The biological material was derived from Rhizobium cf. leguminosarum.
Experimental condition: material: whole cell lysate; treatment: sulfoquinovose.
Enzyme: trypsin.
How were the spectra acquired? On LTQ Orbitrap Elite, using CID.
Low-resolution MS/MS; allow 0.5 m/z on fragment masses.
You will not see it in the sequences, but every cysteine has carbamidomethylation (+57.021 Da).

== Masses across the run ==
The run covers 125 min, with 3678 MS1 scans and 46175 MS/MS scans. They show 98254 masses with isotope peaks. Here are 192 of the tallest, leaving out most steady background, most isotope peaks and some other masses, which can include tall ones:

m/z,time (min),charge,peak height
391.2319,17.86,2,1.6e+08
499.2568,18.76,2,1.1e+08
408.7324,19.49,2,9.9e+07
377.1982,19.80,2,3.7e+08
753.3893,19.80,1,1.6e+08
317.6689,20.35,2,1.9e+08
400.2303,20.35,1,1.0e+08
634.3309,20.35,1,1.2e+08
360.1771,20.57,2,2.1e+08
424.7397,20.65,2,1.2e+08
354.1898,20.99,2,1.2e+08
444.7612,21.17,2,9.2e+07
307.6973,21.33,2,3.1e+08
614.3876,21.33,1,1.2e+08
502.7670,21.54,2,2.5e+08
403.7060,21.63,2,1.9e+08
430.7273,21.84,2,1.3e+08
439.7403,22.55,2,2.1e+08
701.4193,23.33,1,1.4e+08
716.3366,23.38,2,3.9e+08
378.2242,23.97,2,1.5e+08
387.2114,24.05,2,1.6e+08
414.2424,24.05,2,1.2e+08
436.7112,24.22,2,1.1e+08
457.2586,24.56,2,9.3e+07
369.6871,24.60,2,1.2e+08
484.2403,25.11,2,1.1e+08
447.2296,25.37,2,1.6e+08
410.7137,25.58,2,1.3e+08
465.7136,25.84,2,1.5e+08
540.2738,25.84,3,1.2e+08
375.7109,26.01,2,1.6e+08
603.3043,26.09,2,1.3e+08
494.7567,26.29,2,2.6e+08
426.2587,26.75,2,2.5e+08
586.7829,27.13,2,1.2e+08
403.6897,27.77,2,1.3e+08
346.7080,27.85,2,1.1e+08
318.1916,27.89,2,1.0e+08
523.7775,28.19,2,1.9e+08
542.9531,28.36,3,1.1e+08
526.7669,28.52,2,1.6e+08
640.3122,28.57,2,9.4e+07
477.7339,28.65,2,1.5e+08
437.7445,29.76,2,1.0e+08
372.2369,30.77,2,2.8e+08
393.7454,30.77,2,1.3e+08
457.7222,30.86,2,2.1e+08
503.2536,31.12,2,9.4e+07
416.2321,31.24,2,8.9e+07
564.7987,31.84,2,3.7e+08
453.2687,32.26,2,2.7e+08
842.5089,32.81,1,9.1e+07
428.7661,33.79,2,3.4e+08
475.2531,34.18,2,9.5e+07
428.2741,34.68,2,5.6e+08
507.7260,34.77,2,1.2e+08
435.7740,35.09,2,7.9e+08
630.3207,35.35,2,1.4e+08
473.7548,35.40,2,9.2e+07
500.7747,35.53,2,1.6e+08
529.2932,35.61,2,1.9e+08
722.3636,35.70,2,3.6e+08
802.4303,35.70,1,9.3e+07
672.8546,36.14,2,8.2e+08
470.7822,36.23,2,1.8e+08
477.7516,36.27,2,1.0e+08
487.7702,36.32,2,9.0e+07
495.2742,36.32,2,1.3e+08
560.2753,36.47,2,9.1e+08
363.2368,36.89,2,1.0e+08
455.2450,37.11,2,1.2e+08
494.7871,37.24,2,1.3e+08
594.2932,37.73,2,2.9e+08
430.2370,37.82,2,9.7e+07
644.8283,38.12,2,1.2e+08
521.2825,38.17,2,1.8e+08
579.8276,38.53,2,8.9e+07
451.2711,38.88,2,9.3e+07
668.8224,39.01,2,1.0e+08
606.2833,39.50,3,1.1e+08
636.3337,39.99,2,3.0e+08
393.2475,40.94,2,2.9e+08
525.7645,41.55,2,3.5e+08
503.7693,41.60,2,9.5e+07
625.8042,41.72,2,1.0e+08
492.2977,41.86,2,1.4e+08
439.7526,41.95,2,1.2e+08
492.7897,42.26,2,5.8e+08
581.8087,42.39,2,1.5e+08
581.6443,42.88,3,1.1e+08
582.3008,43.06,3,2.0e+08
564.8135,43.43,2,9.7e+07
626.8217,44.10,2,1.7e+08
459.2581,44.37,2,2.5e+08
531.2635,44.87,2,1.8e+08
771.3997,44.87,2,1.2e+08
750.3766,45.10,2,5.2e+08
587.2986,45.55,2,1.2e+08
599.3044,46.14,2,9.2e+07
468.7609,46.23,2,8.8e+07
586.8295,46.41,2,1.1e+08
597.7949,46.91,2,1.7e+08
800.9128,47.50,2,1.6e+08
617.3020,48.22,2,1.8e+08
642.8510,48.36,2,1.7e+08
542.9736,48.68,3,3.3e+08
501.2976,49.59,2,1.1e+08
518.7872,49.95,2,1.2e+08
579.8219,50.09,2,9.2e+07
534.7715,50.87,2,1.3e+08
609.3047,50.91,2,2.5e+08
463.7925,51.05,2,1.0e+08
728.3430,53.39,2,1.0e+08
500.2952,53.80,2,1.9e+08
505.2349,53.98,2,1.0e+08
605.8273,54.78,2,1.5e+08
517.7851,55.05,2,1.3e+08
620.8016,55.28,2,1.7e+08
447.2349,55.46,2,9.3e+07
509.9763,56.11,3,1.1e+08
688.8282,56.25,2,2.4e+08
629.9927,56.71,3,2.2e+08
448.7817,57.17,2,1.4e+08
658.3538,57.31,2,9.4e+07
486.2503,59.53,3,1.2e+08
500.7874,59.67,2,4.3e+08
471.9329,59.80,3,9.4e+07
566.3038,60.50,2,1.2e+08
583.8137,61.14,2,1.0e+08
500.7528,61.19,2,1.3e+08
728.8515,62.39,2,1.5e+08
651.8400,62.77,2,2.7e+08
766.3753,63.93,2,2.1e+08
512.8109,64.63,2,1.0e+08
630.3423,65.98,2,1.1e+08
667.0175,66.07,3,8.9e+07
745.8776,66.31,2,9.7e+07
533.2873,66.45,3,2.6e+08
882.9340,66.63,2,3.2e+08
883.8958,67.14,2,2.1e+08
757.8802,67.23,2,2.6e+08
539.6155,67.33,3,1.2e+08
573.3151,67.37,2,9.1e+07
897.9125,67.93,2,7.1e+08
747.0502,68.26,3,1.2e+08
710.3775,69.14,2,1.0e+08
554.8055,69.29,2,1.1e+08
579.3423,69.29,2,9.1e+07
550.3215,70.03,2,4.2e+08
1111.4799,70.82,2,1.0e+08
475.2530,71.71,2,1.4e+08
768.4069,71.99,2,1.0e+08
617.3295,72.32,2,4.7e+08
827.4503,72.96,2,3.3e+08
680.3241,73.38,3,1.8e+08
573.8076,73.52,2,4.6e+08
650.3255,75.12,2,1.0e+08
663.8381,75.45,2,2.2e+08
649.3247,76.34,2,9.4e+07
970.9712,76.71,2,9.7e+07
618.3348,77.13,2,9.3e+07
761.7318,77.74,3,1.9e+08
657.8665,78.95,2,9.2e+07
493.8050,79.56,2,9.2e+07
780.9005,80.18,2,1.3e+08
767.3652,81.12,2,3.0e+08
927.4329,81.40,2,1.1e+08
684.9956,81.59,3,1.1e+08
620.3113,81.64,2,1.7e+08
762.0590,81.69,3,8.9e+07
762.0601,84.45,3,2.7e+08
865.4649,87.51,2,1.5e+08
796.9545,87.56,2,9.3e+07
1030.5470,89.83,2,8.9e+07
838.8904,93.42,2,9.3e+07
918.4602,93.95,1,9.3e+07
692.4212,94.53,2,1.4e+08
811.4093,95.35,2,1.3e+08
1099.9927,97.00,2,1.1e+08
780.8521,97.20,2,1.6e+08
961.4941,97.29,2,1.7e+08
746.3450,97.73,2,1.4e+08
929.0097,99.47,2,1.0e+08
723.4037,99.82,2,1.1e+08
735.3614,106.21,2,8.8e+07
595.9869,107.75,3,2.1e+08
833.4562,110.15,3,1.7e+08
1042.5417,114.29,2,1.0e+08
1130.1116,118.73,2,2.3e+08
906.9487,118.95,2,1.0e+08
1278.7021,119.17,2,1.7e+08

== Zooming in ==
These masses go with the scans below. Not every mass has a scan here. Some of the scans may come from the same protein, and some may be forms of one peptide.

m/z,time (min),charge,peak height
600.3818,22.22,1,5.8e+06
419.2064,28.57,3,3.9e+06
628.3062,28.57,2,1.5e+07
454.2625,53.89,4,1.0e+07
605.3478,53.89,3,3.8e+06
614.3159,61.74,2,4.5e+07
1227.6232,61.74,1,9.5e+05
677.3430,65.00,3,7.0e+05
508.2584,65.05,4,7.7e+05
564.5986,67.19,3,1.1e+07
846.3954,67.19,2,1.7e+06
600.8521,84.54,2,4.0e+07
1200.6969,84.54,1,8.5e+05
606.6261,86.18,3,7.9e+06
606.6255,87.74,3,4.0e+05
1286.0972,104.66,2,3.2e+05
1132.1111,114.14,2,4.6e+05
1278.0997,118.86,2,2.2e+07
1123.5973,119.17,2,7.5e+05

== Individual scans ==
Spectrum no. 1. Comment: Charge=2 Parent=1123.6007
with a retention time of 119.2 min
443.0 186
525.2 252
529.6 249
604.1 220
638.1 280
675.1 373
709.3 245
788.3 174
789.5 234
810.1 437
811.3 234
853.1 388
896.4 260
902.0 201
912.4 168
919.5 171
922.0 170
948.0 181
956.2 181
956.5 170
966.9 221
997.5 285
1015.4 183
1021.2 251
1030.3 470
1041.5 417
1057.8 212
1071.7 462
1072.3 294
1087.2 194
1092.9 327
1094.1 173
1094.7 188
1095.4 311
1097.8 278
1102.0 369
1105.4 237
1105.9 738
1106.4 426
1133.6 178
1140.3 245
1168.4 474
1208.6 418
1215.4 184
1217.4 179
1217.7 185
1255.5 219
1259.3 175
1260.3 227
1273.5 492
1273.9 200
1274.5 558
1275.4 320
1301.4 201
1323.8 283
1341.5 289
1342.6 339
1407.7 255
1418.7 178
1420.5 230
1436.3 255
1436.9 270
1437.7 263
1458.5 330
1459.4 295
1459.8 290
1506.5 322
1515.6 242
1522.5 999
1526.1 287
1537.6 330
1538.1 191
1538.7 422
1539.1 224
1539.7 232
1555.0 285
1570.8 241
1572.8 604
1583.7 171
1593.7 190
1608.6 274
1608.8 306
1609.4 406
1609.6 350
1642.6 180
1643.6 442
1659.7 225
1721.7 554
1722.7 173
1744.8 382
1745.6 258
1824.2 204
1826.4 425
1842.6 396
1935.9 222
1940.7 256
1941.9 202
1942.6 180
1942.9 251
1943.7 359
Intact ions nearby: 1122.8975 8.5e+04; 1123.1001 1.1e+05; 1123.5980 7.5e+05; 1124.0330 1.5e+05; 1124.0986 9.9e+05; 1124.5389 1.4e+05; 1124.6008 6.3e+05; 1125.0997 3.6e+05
Peak identities: 604.1 = y6, 675.1 = y7, 788.3 = y8, 1273.5 = y13, 1537.6 = y15, 1608.8 = y16, 1721.7 = y17, 638.1 = b7, 810.1 = b9, 1030.3 = b11, 1260.3 = b13, 1458.5 = b15, 1642.6 = b17, 1842.6 = b19, 1255.5 = y13-H2O, 956.2 = b10-NH3, 1341.5 = b14-H2O, 811.3 = b9 M+1, 1459.4 = b15 M+1, 1722.7 = y17 M+1
Best match: [Gln->pyro-Glu]-QADGAVLATYGETVVLATVVSAK, 0.99
From: Polyribonucleotide nucleotidyltransferase (pnp, A0A7Y2RA07, Rhizobium laguerreae)

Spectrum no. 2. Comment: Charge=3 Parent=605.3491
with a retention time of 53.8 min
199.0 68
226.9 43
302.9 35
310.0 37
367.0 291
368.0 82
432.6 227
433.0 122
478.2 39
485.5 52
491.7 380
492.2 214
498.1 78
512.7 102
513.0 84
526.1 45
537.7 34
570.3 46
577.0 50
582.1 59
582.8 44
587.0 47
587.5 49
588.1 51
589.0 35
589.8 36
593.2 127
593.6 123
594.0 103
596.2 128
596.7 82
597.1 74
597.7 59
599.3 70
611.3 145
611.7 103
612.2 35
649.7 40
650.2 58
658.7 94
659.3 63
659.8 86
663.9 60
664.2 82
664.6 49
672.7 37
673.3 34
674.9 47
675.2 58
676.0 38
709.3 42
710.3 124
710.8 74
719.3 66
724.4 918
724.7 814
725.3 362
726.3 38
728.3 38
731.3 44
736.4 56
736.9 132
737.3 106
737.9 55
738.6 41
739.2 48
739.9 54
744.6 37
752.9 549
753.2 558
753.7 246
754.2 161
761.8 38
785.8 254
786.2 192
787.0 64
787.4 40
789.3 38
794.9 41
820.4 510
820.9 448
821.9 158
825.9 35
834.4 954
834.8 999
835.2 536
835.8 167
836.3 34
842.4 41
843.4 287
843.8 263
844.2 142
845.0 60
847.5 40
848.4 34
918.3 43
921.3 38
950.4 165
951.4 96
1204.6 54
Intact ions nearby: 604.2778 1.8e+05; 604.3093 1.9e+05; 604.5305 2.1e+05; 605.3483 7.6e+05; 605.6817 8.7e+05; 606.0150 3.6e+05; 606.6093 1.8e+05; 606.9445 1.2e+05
Peak identities: 367.0 = y3, 593.2 = y5, 950.4 = y8, 658.7 = y11²⁺, 736.9 = y12²⁺, 491.7 = y12³⁺, 432.6 = b7²⁺, 611.3 = b10²⁺, 724.4 = b12²⁺, 753.2 = b13²⁺, 834.8 = b14²⁺, 478.2 = y4-H2O, 368.0 = y3 M+1, 951.4 = y8 M+1
Best match: LIDRPIRPLFPEGYK, 0.99
From: Polyribonucleotide nucleotidyltransferase (pnp, A0A7Y2RA07, Rhizobium laguerreae)

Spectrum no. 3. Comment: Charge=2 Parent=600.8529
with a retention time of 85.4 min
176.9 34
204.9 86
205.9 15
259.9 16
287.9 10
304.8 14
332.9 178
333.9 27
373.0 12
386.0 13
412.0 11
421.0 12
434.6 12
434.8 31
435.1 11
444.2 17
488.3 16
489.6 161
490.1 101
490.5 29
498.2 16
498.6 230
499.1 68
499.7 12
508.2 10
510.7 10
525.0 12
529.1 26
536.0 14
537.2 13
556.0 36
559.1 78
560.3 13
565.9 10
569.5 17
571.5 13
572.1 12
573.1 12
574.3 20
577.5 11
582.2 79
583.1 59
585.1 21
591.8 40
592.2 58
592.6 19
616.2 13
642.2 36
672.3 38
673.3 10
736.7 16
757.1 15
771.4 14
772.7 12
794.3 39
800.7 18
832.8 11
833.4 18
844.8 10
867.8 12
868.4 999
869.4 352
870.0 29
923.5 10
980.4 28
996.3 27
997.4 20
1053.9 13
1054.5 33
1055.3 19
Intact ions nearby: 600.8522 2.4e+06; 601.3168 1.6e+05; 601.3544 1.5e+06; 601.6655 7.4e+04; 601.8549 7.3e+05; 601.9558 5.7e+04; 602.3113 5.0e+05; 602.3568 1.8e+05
Peak identities: 559.1 = y5, 672.3 = y6, 868.4 = y8, 434.8 = y8²⁺, 996.3 = y9, 498.6 = y9²⁺, 204.9 = b2, 332.9 = b3, 529.1 = b5, 642.2 = b6, 1054.5 = b10, 489.6 = y9-H2O²⁺, 176.9 = a2, 591.8 = precursor-H2O²⁺, 560.3 = y5 M+1, 673.3 = y6 M+1, 869.4 = y8 M+1, 997.4 = y9 M+1, 1055.3 = b10 M+1
Best match: GFQPVLDAIIK, 0.99
From: Polyribonucleotide nucleotidyltransferase (pnp, A0A7Y2RA07, Rhizobium laguerreae)

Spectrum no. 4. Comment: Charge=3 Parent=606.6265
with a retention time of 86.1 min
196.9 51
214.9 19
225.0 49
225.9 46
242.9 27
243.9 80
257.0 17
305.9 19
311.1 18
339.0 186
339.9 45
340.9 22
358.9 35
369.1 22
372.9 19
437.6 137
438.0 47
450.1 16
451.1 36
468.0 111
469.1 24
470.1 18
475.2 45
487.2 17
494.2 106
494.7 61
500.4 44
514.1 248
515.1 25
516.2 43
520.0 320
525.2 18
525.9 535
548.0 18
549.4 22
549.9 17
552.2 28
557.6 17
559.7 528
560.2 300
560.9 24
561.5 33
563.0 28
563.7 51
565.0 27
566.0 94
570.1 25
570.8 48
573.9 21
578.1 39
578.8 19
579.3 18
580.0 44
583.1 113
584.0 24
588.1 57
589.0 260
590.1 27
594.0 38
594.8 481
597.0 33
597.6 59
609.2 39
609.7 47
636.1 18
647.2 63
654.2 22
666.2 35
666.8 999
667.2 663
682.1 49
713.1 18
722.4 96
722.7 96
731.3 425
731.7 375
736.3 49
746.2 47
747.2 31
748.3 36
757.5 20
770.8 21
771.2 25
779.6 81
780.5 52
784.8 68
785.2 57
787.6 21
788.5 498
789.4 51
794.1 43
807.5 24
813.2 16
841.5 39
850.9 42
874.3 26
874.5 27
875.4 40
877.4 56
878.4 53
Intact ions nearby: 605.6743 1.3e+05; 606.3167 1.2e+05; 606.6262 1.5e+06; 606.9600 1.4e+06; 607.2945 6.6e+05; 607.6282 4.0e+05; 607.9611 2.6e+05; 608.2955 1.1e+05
Peak identities: 369.1 = y3, 874.5 = y8, 437.6 = y8²⁺, 494.2 = y9²⁺, 559.7 = y10²⁺, 666.8 = y12²⁺, 731.3 = y13²⁺, 788.5 = y14²⁺, 525.9 = y14³⁺, 722.4 = y13-H2O²⁺, 779.6 = y14-H2O²⁺, 339.0 = b3-H2O, 468.0 = b4-H2O, 583.1 = b5-H2O, 469.1 = b4-H2O M+1, 584.0 = b5-H2O M+1
Best match: ELNEDVMLGAVMFGHR, 0.99
From: Polyribonucleotide nucleotidyltransferase (pnp, A0A7Y2RA07, Rhizobium laguerreae)

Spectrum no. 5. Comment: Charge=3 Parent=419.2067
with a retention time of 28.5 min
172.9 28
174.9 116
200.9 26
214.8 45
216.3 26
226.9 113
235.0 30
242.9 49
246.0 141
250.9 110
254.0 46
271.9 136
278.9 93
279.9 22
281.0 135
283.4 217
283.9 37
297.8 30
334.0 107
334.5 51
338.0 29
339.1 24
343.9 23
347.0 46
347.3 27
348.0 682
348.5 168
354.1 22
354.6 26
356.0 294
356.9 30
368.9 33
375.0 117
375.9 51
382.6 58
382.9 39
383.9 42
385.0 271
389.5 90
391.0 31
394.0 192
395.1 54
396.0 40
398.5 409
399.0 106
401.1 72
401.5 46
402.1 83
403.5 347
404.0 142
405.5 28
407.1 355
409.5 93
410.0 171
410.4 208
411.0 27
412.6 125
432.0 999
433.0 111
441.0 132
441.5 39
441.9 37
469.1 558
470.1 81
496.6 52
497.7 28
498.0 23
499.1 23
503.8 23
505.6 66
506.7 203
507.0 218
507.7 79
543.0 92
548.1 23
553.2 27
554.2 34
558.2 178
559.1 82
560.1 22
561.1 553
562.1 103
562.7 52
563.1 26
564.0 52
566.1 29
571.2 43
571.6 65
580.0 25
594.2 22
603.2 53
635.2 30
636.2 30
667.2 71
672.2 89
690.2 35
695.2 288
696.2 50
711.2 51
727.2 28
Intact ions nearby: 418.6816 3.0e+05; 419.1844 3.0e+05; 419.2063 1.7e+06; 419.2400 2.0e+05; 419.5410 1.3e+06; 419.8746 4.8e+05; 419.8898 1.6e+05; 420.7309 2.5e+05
Peak identities: 174.9 = y1, 246.0 = y2, 375.0 = y3, 432.0 = y4, 561.1 = y5, 281.0 = y5²⁺, 690.2 = y6, 394.0 = y7²⁺, 356.0 = b3, 469.1 = b4, 566.1 = b5, 283.4 = b5²⁺, 695.2 = b6, 348.0 = b6²⁺, 412.6 = b7²⁺, 441.0 = b8²⁺, 403.5 = b7-H2O²⁺, 356.9 = b3 M+1, 433.0 = y4 M+1, 470.1 = b4 M+1, 562.1 = y5 M+1, 696.2 = b6 M+1
Best match: AHFLPEEGEAR, 0.99
From: Polyribonucleotide nucleotidyltransferase (pnp, A0A7Y2RA07, Rhizobium laguerreae)

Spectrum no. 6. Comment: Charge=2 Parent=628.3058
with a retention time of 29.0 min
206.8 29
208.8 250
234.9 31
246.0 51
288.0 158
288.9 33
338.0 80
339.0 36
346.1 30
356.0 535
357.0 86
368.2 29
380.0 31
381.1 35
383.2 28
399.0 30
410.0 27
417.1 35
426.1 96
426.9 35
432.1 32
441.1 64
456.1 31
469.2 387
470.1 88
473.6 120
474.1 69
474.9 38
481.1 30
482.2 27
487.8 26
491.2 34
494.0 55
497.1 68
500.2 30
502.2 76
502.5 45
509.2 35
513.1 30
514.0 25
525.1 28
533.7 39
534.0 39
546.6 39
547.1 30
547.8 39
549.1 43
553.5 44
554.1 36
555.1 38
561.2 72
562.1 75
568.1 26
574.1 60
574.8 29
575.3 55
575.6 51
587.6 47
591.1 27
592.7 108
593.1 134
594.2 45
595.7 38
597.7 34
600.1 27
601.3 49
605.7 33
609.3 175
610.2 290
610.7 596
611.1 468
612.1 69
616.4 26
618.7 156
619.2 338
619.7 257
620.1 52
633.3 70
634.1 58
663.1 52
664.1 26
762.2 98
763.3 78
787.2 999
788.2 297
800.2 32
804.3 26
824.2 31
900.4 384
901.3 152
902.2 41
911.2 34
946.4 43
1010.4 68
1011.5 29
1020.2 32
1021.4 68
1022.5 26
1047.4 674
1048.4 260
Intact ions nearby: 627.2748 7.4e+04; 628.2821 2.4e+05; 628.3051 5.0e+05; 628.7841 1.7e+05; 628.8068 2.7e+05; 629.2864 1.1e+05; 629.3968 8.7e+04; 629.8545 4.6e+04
Same neutral mass as scan 5, in a different charge state and at about the same time. Recurring here: that scan's b3, b4, y2, y4 and y5.
Peak identities: 246.0 = y2, 432.1 = y4, 561.2 = y5, 787.2 = y7, 900.4 = y8, 1047.4 = y9, 593.1 = y10²⁺, 208.8 = b2, 356.0 = b3, 469.2 = b4, 824.2 = b7, 1010.4 = b9, 338.0 = b3-H2O, 619.2 = precursor-H2O²⁺, 357.0 = b3 M+1, 470.1 = b4 M+1, 788.2 = y7 M+1, 901.3 = y8 M+1, 1011.5 = b9 M+1, 1048.4 = y9 M+1
Best match: AHFLPEEGEAR, 0.99
From: Polyribonucleotide nucleotidyltransferase (pnp, A0A7Y2RA07, Rhizobium laguerreae)

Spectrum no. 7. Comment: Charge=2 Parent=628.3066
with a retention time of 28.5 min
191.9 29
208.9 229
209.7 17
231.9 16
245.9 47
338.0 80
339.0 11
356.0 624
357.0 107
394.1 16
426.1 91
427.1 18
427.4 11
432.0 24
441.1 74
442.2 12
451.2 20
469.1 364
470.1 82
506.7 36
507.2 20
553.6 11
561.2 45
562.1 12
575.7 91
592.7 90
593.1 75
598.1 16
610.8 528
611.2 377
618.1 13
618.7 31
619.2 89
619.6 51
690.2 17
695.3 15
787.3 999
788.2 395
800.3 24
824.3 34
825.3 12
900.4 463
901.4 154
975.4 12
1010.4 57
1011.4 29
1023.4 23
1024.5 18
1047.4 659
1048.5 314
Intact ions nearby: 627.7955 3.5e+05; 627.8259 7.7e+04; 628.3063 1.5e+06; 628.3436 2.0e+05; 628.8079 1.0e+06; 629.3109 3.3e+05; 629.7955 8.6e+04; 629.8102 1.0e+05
Same neutral mass as scan 5, in a different charge state and at about the same time. Shared peaks include that scan's b3, b4, b6, y2, y4 and y5.
Peak identities: 245.9 = y2, 432.0 = y4, 561.2 = y5, 787.3 = y7, 900.4 = y8, 1047.4 = y9, 592.7 = y10²⁺, 208.9 = b2, 356.0 = b3, 469.1 = b4, 695.3 = b6, 824.3 = b7, 1010.4 = b9, 338.0 = b3-H2O, 451.2 = b4-H2O, 619.2 = precursor-H2O²⁺, 357.0 = b3 M+1, 470.1 = b4 M+1, 562.1 = y5 M+1, 788.2 = y7 M+1, 825.3 = b7 M+1, 901.4 = y8 M+1, 1011.4 = b9 M+1, 1048.5 = y9 M+1
Best match: AHFLPEEGEAR, 0.99
From: Polyribonucleotide nucleotidyltransferase (pnp, A0A7Y2RA07, Rhizobium laguerreae)

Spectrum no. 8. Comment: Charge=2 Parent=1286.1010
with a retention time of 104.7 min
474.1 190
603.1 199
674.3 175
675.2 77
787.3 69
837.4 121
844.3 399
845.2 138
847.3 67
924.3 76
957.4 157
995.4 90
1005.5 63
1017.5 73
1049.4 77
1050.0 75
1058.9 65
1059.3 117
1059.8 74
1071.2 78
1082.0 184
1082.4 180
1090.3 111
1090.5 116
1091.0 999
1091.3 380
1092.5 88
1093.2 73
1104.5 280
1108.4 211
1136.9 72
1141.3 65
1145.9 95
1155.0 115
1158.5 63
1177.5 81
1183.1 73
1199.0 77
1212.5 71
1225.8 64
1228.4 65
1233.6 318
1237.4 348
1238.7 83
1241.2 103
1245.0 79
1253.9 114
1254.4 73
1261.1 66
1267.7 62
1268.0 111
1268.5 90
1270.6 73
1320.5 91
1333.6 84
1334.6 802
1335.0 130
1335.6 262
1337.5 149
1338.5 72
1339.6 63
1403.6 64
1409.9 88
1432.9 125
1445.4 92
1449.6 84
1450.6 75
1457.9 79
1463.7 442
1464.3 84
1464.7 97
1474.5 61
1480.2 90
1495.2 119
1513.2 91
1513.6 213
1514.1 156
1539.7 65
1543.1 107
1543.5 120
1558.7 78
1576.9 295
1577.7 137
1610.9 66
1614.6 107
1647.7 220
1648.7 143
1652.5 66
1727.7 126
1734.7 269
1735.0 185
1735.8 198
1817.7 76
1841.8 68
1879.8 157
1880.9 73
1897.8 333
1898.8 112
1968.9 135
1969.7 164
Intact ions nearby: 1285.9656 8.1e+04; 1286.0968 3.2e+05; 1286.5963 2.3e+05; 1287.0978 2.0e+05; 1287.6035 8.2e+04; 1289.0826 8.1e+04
Peak identities: 474.1 = y4, 603.1 = y5, 787.3 = y7, 844.3 = y8, 957.4 = y9, 1104.5 = y10, 1233.6 = y11, 1334.6 = y12, 1463.7 = y13, 1647.7 = y15, 1734.7 = y16, 1897.8 = y17, 1091.0 = y20²⁺, 1155.0 = y21²⁺, 837.4 = b7, 924.3 = b8, 995.4 = b9, 1108.4 = b10, 1237.4 = b11, 1338.5 = b12, 1614.6 = b14, 1727.7 = b15, 1968.9 = b18, 1558.7 = y14-H2O, 1090.5 = b10-H2O, 1320.5 = b12-H2O, 1449.6 = b13-H2O, 674.3 = y6 or b6, 1879.8 = b17-H2O or y17-H2O, 845.2 = y8 M+1, 1339.6 = b12 M+1, 1648.7 = y15 M+1, 1898.8 = y17 M+1, 1969.7 = b18 M+1
Best match: DFQPADYSALETEM[Oxidation]LGLAEGELR, 0.99
From: Polyribonucleotide nucleotidyltransferase (pnp, A0A7Y2RA07, Rhizobium laguerreae)

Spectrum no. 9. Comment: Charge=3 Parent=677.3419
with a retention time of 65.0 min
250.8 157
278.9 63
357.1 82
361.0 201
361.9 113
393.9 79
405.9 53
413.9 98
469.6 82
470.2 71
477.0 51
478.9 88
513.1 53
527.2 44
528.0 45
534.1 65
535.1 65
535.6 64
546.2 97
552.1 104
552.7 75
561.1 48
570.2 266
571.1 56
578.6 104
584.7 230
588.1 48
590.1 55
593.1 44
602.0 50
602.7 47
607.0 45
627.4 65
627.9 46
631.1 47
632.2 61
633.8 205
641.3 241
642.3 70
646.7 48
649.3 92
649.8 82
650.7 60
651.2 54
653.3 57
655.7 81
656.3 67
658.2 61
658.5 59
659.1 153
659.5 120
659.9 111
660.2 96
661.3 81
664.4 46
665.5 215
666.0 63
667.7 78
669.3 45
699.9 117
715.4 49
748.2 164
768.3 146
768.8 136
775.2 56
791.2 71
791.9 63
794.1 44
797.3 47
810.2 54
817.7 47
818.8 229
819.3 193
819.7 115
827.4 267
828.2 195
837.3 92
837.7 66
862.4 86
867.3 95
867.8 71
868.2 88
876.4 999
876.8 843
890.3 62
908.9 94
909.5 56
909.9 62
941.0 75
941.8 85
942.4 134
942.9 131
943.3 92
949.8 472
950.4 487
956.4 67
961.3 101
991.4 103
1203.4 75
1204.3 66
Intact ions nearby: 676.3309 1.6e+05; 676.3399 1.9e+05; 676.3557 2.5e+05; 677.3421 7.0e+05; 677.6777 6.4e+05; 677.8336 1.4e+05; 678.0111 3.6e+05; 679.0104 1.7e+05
Peak identities: 357.1 = y3, 513.1 = y4, 570.2 = y5, 641.3 = y6, 827.4 = y7, 956.4 = y8, 478.9 = y8²⁺, 649.3 = y11²⁺, 699.9 = y12²⁺, 768.3 = y13²⁺, 818.8 = y14²⁺, 876.4 = y15²⁺, 584.7 = y15³⁺, 950.4 = y16²⁺, 633.8 = y16³⁺, 278.9 = b2, 393.9 = b3, 632.2 = b5, 961.3 = b8, 1203.4 = b10, 837.3 = b14²⁺, 942.4 = b16²⁺, 571.1 = y5 M+1, 642.3 = y6 M+1, 1204.3 = b10 M+1
Best match: MFDTHTVEIEWAGRPLK, 0.99
From: Polyribonucleotide nucleotidyltransferase (pnp, A0A7Y2RA07, Rhizobium laguerreae)

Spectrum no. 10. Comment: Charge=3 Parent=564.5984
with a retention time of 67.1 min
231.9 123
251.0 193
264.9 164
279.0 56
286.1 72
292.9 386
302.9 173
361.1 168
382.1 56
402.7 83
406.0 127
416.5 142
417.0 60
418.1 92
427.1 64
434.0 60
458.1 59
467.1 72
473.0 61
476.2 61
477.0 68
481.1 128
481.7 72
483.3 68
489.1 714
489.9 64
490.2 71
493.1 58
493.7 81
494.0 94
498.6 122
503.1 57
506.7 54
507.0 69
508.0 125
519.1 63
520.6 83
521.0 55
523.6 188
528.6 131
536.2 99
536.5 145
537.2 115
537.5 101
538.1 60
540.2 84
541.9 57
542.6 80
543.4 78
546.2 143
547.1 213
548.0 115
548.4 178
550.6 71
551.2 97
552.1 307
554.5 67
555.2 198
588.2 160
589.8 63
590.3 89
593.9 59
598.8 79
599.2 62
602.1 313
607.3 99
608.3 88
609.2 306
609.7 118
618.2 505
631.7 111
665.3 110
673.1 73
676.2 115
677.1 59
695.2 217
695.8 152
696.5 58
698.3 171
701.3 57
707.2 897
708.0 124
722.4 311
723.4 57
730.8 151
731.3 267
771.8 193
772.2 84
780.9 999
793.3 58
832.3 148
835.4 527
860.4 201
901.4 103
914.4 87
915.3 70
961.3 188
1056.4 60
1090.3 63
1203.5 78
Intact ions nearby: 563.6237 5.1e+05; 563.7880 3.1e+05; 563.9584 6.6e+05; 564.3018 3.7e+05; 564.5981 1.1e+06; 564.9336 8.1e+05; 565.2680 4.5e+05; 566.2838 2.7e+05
Compared with scan 9, the neutral mass is about 338.23 Da lighter. The peaks in common include scan 9's b2, b8 and b10. Shifted by that mass, divided by the ion's charge: that scan's y6 to 302.9 (y3 here), y7 to 489.1 (y4 here), y8 to 618.2 (y5 here), y13²⁺ to 599.2 (y10²⁺ here), y15²⁺ to 707.2 (y12²⁺ here).
Peak identities: 302.9 = y3, 489.1 = y4, 618.2 = y5, 731.3 = y6, 860.4 = y7, 599.2 = y10²⁺, 707.2 = y12²⁺, 780.9 = y13²⁺, 279.0 = b2, 832.3 = b7, 416.5 = b7²⁺, 961.3 = b8, 481.1 = b8²⁺, 1203.5 = b10, 602.1 = b10²⁺, 695.2 = b11²⁺, 730.8 = b12²⁺, 286.1 = y3-NH3, 590.3 = y10-H2O²⁺, 477.0 = b4-H2O, 528.6 = b9-H2O²⁺, 251.0 = a2, 467.1 = a4
Best match: MFDTHTVEIEWAGR, 0.99
From: Polyribonucleotide nucleotidyltransferase (pnp, A0A7Y2RA07, Rhizobium laguerreae)

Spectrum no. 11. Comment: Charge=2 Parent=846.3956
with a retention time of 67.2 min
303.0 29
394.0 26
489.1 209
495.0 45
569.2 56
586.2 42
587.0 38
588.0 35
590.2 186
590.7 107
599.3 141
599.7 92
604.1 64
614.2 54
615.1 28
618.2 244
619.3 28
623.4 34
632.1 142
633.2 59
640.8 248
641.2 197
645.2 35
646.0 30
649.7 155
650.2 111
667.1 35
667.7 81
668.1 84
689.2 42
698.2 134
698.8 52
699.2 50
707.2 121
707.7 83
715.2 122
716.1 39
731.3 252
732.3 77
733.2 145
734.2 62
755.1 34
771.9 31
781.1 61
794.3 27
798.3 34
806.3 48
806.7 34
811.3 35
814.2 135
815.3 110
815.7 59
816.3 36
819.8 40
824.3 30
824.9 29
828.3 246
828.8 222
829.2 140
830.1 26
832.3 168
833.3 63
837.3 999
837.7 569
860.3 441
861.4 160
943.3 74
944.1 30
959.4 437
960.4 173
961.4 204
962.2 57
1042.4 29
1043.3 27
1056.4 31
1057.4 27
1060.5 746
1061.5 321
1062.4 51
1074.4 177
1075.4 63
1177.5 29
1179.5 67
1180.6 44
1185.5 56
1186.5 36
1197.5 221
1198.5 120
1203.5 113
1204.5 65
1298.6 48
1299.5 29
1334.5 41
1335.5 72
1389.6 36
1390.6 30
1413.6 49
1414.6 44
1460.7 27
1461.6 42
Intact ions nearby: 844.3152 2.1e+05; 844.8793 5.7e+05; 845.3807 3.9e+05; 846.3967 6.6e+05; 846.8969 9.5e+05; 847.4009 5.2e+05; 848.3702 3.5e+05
The same neutral mass as scan 10, in a different charge state and at about the same time. The peaks in common include that scan's b10, y3, y4, y5, y6, y7, y10²⁺ and y12²⁺.
Peak identities: 303.0 = y3, 489.1 = y4, 618.2 = y5, 731.3 = y6, 860.3 = y7, 959.4 = y8, 1060.5 = y9, 1197.5 = y10, 599.3 = y10²⁺, 1298.6 = y11, 649.7 = y11²⁺, 1413.6 = y12, 707.2 = y12²⁺, 394.0 = b3, 495.0 = b4, 632.1 = b5, 733.2 = b6, 832.3 = b7, 961.4 = b8, 1074.4 = b9, 1203.5 = b10, 1389.6 = b11, 1460.7 = b12, 1042.4 = y9-H2O, 1179.5 = y10-H2O, 590.2 = y10-H2O²⁺, 640.8 = y11-H2O²⁺, 614.2 = b5-H2O, 715.2 = b6-H2O, 814.2 = b7-H2O, 943.3 = b8-H2O, 1056.4 = b9-H2O, 1185.5 = b10-H2O, 837.3 = precursor-H2O²⁺, 615.1 = b5-H2O M+1, 619.3 = y5 M+1, 633.2 = b5 M+1, 716.1 = b6-H2O M+1, 732.3 = y6 M+1, 734.2 = b6 M+1, 833.3 = b7 M+1, 861.4 = y7 M+1, 960.4 = y8 M+1, 962.2 = b8 M+1, 1061.5 = y9 M+1, 1075.4 = b9 M+1, 1186.5 = b10-H2O M+1, 1198.5 = y10 M+1, 1204.5 = b10 M+1, 1299.5 = y11 M+1, 1390.6 = b11 M+1, 1414.6 = y12 M+1
Best match: MFDTHTVEIEWAGR, 0.99
From: Polyribonucleotide nucleotidyltransferase (pnp, A0A7Y2RA07, Rhizobium laguerreae)

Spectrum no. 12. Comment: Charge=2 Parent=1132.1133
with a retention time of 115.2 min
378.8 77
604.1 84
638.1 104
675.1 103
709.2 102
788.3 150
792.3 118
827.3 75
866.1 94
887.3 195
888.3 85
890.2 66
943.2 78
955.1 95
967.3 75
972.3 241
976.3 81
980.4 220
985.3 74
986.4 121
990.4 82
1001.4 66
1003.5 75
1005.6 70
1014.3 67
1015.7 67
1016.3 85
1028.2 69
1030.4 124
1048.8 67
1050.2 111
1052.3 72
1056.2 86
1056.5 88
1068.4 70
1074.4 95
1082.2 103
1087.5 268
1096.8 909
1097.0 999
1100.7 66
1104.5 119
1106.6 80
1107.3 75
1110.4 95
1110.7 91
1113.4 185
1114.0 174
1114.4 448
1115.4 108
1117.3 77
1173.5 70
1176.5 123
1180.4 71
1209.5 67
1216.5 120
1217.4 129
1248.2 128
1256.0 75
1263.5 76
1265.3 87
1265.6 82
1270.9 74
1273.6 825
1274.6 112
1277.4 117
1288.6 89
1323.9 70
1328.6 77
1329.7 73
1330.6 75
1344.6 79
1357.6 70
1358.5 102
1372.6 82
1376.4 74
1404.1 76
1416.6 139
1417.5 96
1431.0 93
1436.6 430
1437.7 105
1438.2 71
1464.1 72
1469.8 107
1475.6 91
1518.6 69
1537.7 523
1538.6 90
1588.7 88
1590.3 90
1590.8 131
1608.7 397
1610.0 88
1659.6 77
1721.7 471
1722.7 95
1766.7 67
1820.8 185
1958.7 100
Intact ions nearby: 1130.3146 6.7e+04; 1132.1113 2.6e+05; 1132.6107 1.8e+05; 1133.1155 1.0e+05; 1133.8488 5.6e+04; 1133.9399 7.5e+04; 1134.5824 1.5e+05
Relative to scan 1, the neutral mass is about 17.03 Da heavier. Recurring here: that scan's y6, y7, y8, y13, y15, y16 and y17. Moved by the same mass: that scan's b9 to 827.3, b13 to 1277.4, b15 to 1475.6, b17 to 1659.6.
Peak identities: 604.1 = y6, 675.1 = y7, 788.3 = y8, 887.3 = y9, 986.4 = y10, 1087.5 = y11, 1216.5 = y12, 1273.6 = y13, 1436.6 = y14, 1537.7 = y15, 1608.7 = y16, 1721.7 = y17, 1820.8 = y18, 1068.4 = y22²⁺, 827.3 = b9, 990.4 = b10, 1176.5 = b12, 1277.4 = b13, 1376.4 = b14, 1475.6 = b15, 1588.7 = b16, 1659.6 = b17, 638.1 = b7-NH3, 709.2 = b8-NH3, 972.3 = b10-H2O, 1030.4 = b11-NH3, 1358.5 = b14-H2O, 888.3 = y9 M+1, 1274.6 = y13 M+1, 1437.7 = y14 M+1, 1538.6 = y15 M+1, 1722.7 = y17 M+1
Best match: QADGAVLATYGETVVLATVVSAK, 0.98
From: Polyribonucleotide nucleotidyltransferase (pnp, A0A7Y2RA07, Rhizobium laguerreae)

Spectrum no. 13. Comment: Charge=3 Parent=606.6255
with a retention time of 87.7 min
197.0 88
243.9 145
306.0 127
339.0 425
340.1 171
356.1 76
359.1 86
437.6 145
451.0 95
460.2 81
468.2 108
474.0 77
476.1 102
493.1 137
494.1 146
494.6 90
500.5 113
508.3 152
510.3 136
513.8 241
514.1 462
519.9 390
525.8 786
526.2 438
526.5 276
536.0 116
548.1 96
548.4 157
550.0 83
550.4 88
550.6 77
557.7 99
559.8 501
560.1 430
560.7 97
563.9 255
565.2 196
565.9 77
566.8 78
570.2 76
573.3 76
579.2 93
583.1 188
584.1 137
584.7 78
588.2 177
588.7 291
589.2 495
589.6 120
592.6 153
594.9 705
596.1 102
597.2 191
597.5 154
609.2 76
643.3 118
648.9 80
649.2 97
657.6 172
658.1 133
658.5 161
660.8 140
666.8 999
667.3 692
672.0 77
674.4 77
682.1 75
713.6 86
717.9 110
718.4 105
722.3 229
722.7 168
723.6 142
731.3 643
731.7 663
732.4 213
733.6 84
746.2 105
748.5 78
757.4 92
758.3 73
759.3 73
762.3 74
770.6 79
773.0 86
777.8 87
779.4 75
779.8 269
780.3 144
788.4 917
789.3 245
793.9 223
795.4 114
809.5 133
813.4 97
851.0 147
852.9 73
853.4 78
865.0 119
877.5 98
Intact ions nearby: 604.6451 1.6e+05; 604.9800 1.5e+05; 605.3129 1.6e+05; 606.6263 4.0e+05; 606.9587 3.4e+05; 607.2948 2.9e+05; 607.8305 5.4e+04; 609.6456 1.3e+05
The same precursor as scan 4, but 2 min later. The peaks in common include scan 4's y9²⁺, y10²⁺, y12²⁺, y13²⁺, y14²⁺ and y14³⁺.
Peak identities: 746.2 = y6, 494.6 = y9²⁺, 559.8 = y10²⁺, 609.2 = y11²⁺, 666.8 = y12²⁺, 731.7 = y13²⁺, 788.4 = y14²⁺, 526.2 = y14³⁺, 779.4 = y14-H2O²⁺, 468.2 = b4-H2O, 573.3 = a5, 813.4 = b7-H2O or b15-H2O²⁺
Best match: ELNEDVMLGAVMFGHR, 0.98
From: Polyribonucleotide nucleotidyltransferase (pnp, A0A7Y2RA07, Rhizobium laguerreae)

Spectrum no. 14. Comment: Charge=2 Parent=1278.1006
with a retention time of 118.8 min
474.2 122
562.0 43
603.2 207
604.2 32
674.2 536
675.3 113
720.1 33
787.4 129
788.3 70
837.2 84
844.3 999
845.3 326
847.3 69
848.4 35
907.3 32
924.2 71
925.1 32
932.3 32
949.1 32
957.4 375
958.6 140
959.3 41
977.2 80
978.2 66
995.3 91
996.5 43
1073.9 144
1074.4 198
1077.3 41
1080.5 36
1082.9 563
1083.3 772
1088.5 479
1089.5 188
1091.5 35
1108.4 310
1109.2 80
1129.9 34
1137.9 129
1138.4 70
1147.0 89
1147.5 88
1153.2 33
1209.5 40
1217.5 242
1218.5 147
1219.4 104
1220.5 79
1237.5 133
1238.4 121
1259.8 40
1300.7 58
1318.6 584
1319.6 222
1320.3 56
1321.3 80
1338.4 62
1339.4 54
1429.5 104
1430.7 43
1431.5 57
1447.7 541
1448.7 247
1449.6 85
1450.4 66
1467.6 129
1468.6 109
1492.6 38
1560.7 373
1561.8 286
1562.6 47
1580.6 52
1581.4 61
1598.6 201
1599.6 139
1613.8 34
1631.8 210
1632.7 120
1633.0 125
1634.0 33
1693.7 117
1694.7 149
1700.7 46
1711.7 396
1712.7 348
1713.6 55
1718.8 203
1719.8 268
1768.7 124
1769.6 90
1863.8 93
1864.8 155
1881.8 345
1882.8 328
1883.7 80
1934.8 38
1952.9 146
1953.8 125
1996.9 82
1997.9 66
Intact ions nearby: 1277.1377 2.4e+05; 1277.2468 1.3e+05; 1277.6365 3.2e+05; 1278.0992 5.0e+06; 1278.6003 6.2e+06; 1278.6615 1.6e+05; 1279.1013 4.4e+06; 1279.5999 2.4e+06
Compared with scan 8, this peptide measures about 16.00 Da lighter. The peaks in common include that scan's b10, b11, b12, y4, y5, y7, y8 and y9. Shifted by that mass: scan 8's b14 to 1598.6, b15 to 1711.7, b18 to 1952.9, y10 to 1088.5, y11 to 1217.5.
Peak identities: 474.2 = y4, 603.2 = y5, 787.4 = y7, 844.3 = y8, 957.4 = y9, 1088.5 = y10, 1217.5 = y11, 1318.6 = y12, 1447.7 = y13, 1560.7 = y14, 1631.8 = y15, 1718.8 = y16, 1881.8 = y17, 1996.9 = y18, 1083.3 = y20²⁺, 1147.0 = y21²⁺, 837.2 = b7, 924.2 = b8, 995.3 = b9, 1108.4 = b10, 1237.5 = b11, 1338.4 = b12, 1467.6 = b13, 1598.6 = b14, 1711.7 = b15, 1768.7 = b16, 1952.9 = b18, 1300.7 = y12-H2O, 1613.8 = y15-H2O, 1700.7 = y16-H2O, 907.3 = b8-NH3, 977.2 = b9-H2O, 1091.5 = b10-NH3, 1580.6 = b14-H2O, 1693.7 = b15-H2O, 1694.7 = b15-NH3, 1864.8 = b17-NH3, 1934.8 = b18-H2O, 1080.5 = a10, 1209.5 = a11, 674.2 = b6 or y6, 1863.8 = b17-H2O or y17-H2O, 604.2 = y5 M+1, 788.3 = y7 M+1, 845.3 = y8 M+1, 925.1 = b8 M+1, 958.6 = y9 M+1, 1089.5 = y10 M+1, 1109.2 = b10 M+1, 1218.5 = y11 M+1, 1238.4 = b11 M+1, 1319.6 = y12 M+1, 1339.4 = b12 M+1, 1448.7 = y13 M+1, 1468.6 = b13 M+1, 1561.8 = y14 M+1, 1599.6 = b14 M+1, 1632.7 = y15 M+1, 1712.7 = b15 M+1, 1719.8 = y16 M+1, 1769.6 = b16 M+1, 1882.8 = y17 M+1, 1953.8 = b18 M+1, 1997.9 = y18 M+1
Best match: DFQPADYSALETEMLGLAEGELR, 0.99
From: Polyribonucleotide nucleotidyltransferase (pnp, A0A7Y2RA07, Rhizobium laguerreae)

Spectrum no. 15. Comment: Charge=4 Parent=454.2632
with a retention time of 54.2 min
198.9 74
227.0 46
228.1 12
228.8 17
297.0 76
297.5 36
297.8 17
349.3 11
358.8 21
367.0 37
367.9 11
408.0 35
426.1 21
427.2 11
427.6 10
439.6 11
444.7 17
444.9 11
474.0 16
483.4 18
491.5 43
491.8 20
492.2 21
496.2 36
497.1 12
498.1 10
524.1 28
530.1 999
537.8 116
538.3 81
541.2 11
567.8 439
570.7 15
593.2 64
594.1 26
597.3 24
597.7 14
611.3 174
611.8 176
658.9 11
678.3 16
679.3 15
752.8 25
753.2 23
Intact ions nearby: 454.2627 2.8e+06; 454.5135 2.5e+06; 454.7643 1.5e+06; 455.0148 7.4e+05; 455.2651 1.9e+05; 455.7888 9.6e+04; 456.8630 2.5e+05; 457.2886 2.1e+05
The same neutral mass as scan 2, at another charge and at about the same time. The peaks in common include scan 2's b10²⁺, b13²⁺, y3 and y5.
Peak identities: 367.0 = y3, 496.2 = y4, 593.2 = y5, 297.0 = y5²⁺, 530.1 = y13³⁺, 567.8 = y14³⁺, 227.0 = b2, 537.8 = b9²⁺, 611.8 = b10²⁺, 752.8 = b13²⁺, 198.9 = a2, 367.9 = y3 M+1, 497.1 = y4 M+1, 594.1 = y5 M+1
Best match: LIDRPIRPLFPEGYK, 0.99
From: Polyribonucleotide nucleotidyltransferase (pnp, A0A7Y2RA07, Rhizobium laguerreae)

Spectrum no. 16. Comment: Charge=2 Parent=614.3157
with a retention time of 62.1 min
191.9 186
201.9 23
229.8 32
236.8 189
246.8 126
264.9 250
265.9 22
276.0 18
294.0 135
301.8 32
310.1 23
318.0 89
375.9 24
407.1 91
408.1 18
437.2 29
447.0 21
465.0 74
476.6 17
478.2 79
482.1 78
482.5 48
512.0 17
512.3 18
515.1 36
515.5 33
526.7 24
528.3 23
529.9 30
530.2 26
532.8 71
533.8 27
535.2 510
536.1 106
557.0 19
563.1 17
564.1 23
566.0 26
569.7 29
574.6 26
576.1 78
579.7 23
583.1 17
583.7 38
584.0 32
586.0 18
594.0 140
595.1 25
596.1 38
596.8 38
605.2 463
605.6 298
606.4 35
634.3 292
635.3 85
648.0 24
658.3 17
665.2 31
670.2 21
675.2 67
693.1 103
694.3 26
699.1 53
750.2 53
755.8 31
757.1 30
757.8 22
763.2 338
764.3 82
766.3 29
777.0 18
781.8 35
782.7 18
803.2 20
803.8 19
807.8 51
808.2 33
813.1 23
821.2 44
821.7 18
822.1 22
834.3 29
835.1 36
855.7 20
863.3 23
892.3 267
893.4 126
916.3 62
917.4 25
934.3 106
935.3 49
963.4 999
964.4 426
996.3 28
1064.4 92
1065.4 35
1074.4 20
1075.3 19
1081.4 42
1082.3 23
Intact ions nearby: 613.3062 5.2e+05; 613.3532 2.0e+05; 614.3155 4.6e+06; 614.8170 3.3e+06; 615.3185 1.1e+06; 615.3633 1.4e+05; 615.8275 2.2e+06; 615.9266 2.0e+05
Peak identities: 294.0 = y2, 407.1 = y3, 478.2 = y4, 535.2 = y5, 634.3 = y6, 763.2 = y7, 892.3 = y8, 963.4 = y9, 1064.4 = y10, 264.9 = b2, 465.0 = b4, 594.0 = b5, 693.1 = b6, 750.2 = b7, 821.2 = b8, 934.3 = b9, 1081.4 = b10, 276.0 = y2-H2O, 246.8 = b2-H2O, 318.0 = b3-H2O, 447.0 = b4-H2O, 576.1 = b5-H2O, 675.2 = b6-H2O, 803.2 = b8-H2O, 916.3 = b9-H2O, 236.8 = a2, 566.0 = a5, 665.2 = a6, 605.2 = precursor-H2O²⁺, 408.1 = y3 M+1, 536.1 = y5 M+1, 595.1 = b5 M+1, 635.3 = y6 M+1, 694.3 = b6 M+1, 764.3 = y7 M+1, 893.4 = y8 M+1, 917.4 = b9-H2O M+1, 935.3 = b9 M+1, 964.4 = y9 M+1, 1065.4 = y10 M+1, 1082.3 = b10 M+1
Best match: YTAEEVGAIFK, 0.99
From: Polyribonucleotide nucleotidyltransferase (pnp, A0A7Y2RA07, Rhizobium laguerreae)

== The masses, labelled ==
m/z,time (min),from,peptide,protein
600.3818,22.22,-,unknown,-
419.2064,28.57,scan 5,AHFLPEEGEAR,pnp
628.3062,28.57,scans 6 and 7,AHFLPEEGEAR,pnp
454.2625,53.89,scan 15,LIDRPIRPLFPEGYK,pnp
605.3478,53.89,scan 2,LIDRPIRPLFPEGYK,pnp
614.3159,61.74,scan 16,YTAEEVGAIFK,pnp
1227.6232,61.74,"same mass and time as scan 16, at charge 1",YTAEEVGAIFK,pnp
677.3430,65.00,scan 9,MFDTHTVEIEWAGRPLK,pnp
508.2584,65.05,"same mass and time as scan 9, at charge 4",MFDTHTVEIEWAGRPLK,pnp
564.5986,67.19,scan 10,MFDTHTVEIEWAGR,pnp
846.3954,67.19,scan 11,MFDTHTVEIEWAGR,pnp
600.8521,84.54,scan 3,GFQPVLDAIIK,pnp
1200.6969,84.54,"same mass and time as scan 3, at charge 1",GFQPVLDAIIK,pnp
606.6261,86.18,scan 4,ELNEDVMLGAVMFGHR,pnp
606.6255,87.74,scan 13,ELNEDVMLGAVMFGHR,pnp
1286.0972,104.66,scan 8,DFQPADYSALETEM[Oxidation]LGLAEGELR,pnp
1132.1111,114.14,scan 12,QADGAVLATYGETVVLATVVSAK,pnp
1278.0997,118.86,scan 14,DFQPADYSALETEMLGLAEGELR,pnp
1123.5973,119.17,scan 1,[Gln->pyro-Glu]-QADGAVLATYGETVVLATVVSAK,pnp

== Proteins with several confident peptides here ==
- Scans 1, 2, 3, 4, 5, 6, 7, 8, 9, 10, 11, 12, 13, 14, 15 and 16: 9 peptides of Polyribonucleotide nucleotidyltransferase (pnp, A0A7Y2RA07, Rhizobium laguerreae). These scans cover residues 1-17, 26-48, 94-108, 195-221, 232-254 and 278-299 of its 712 residues.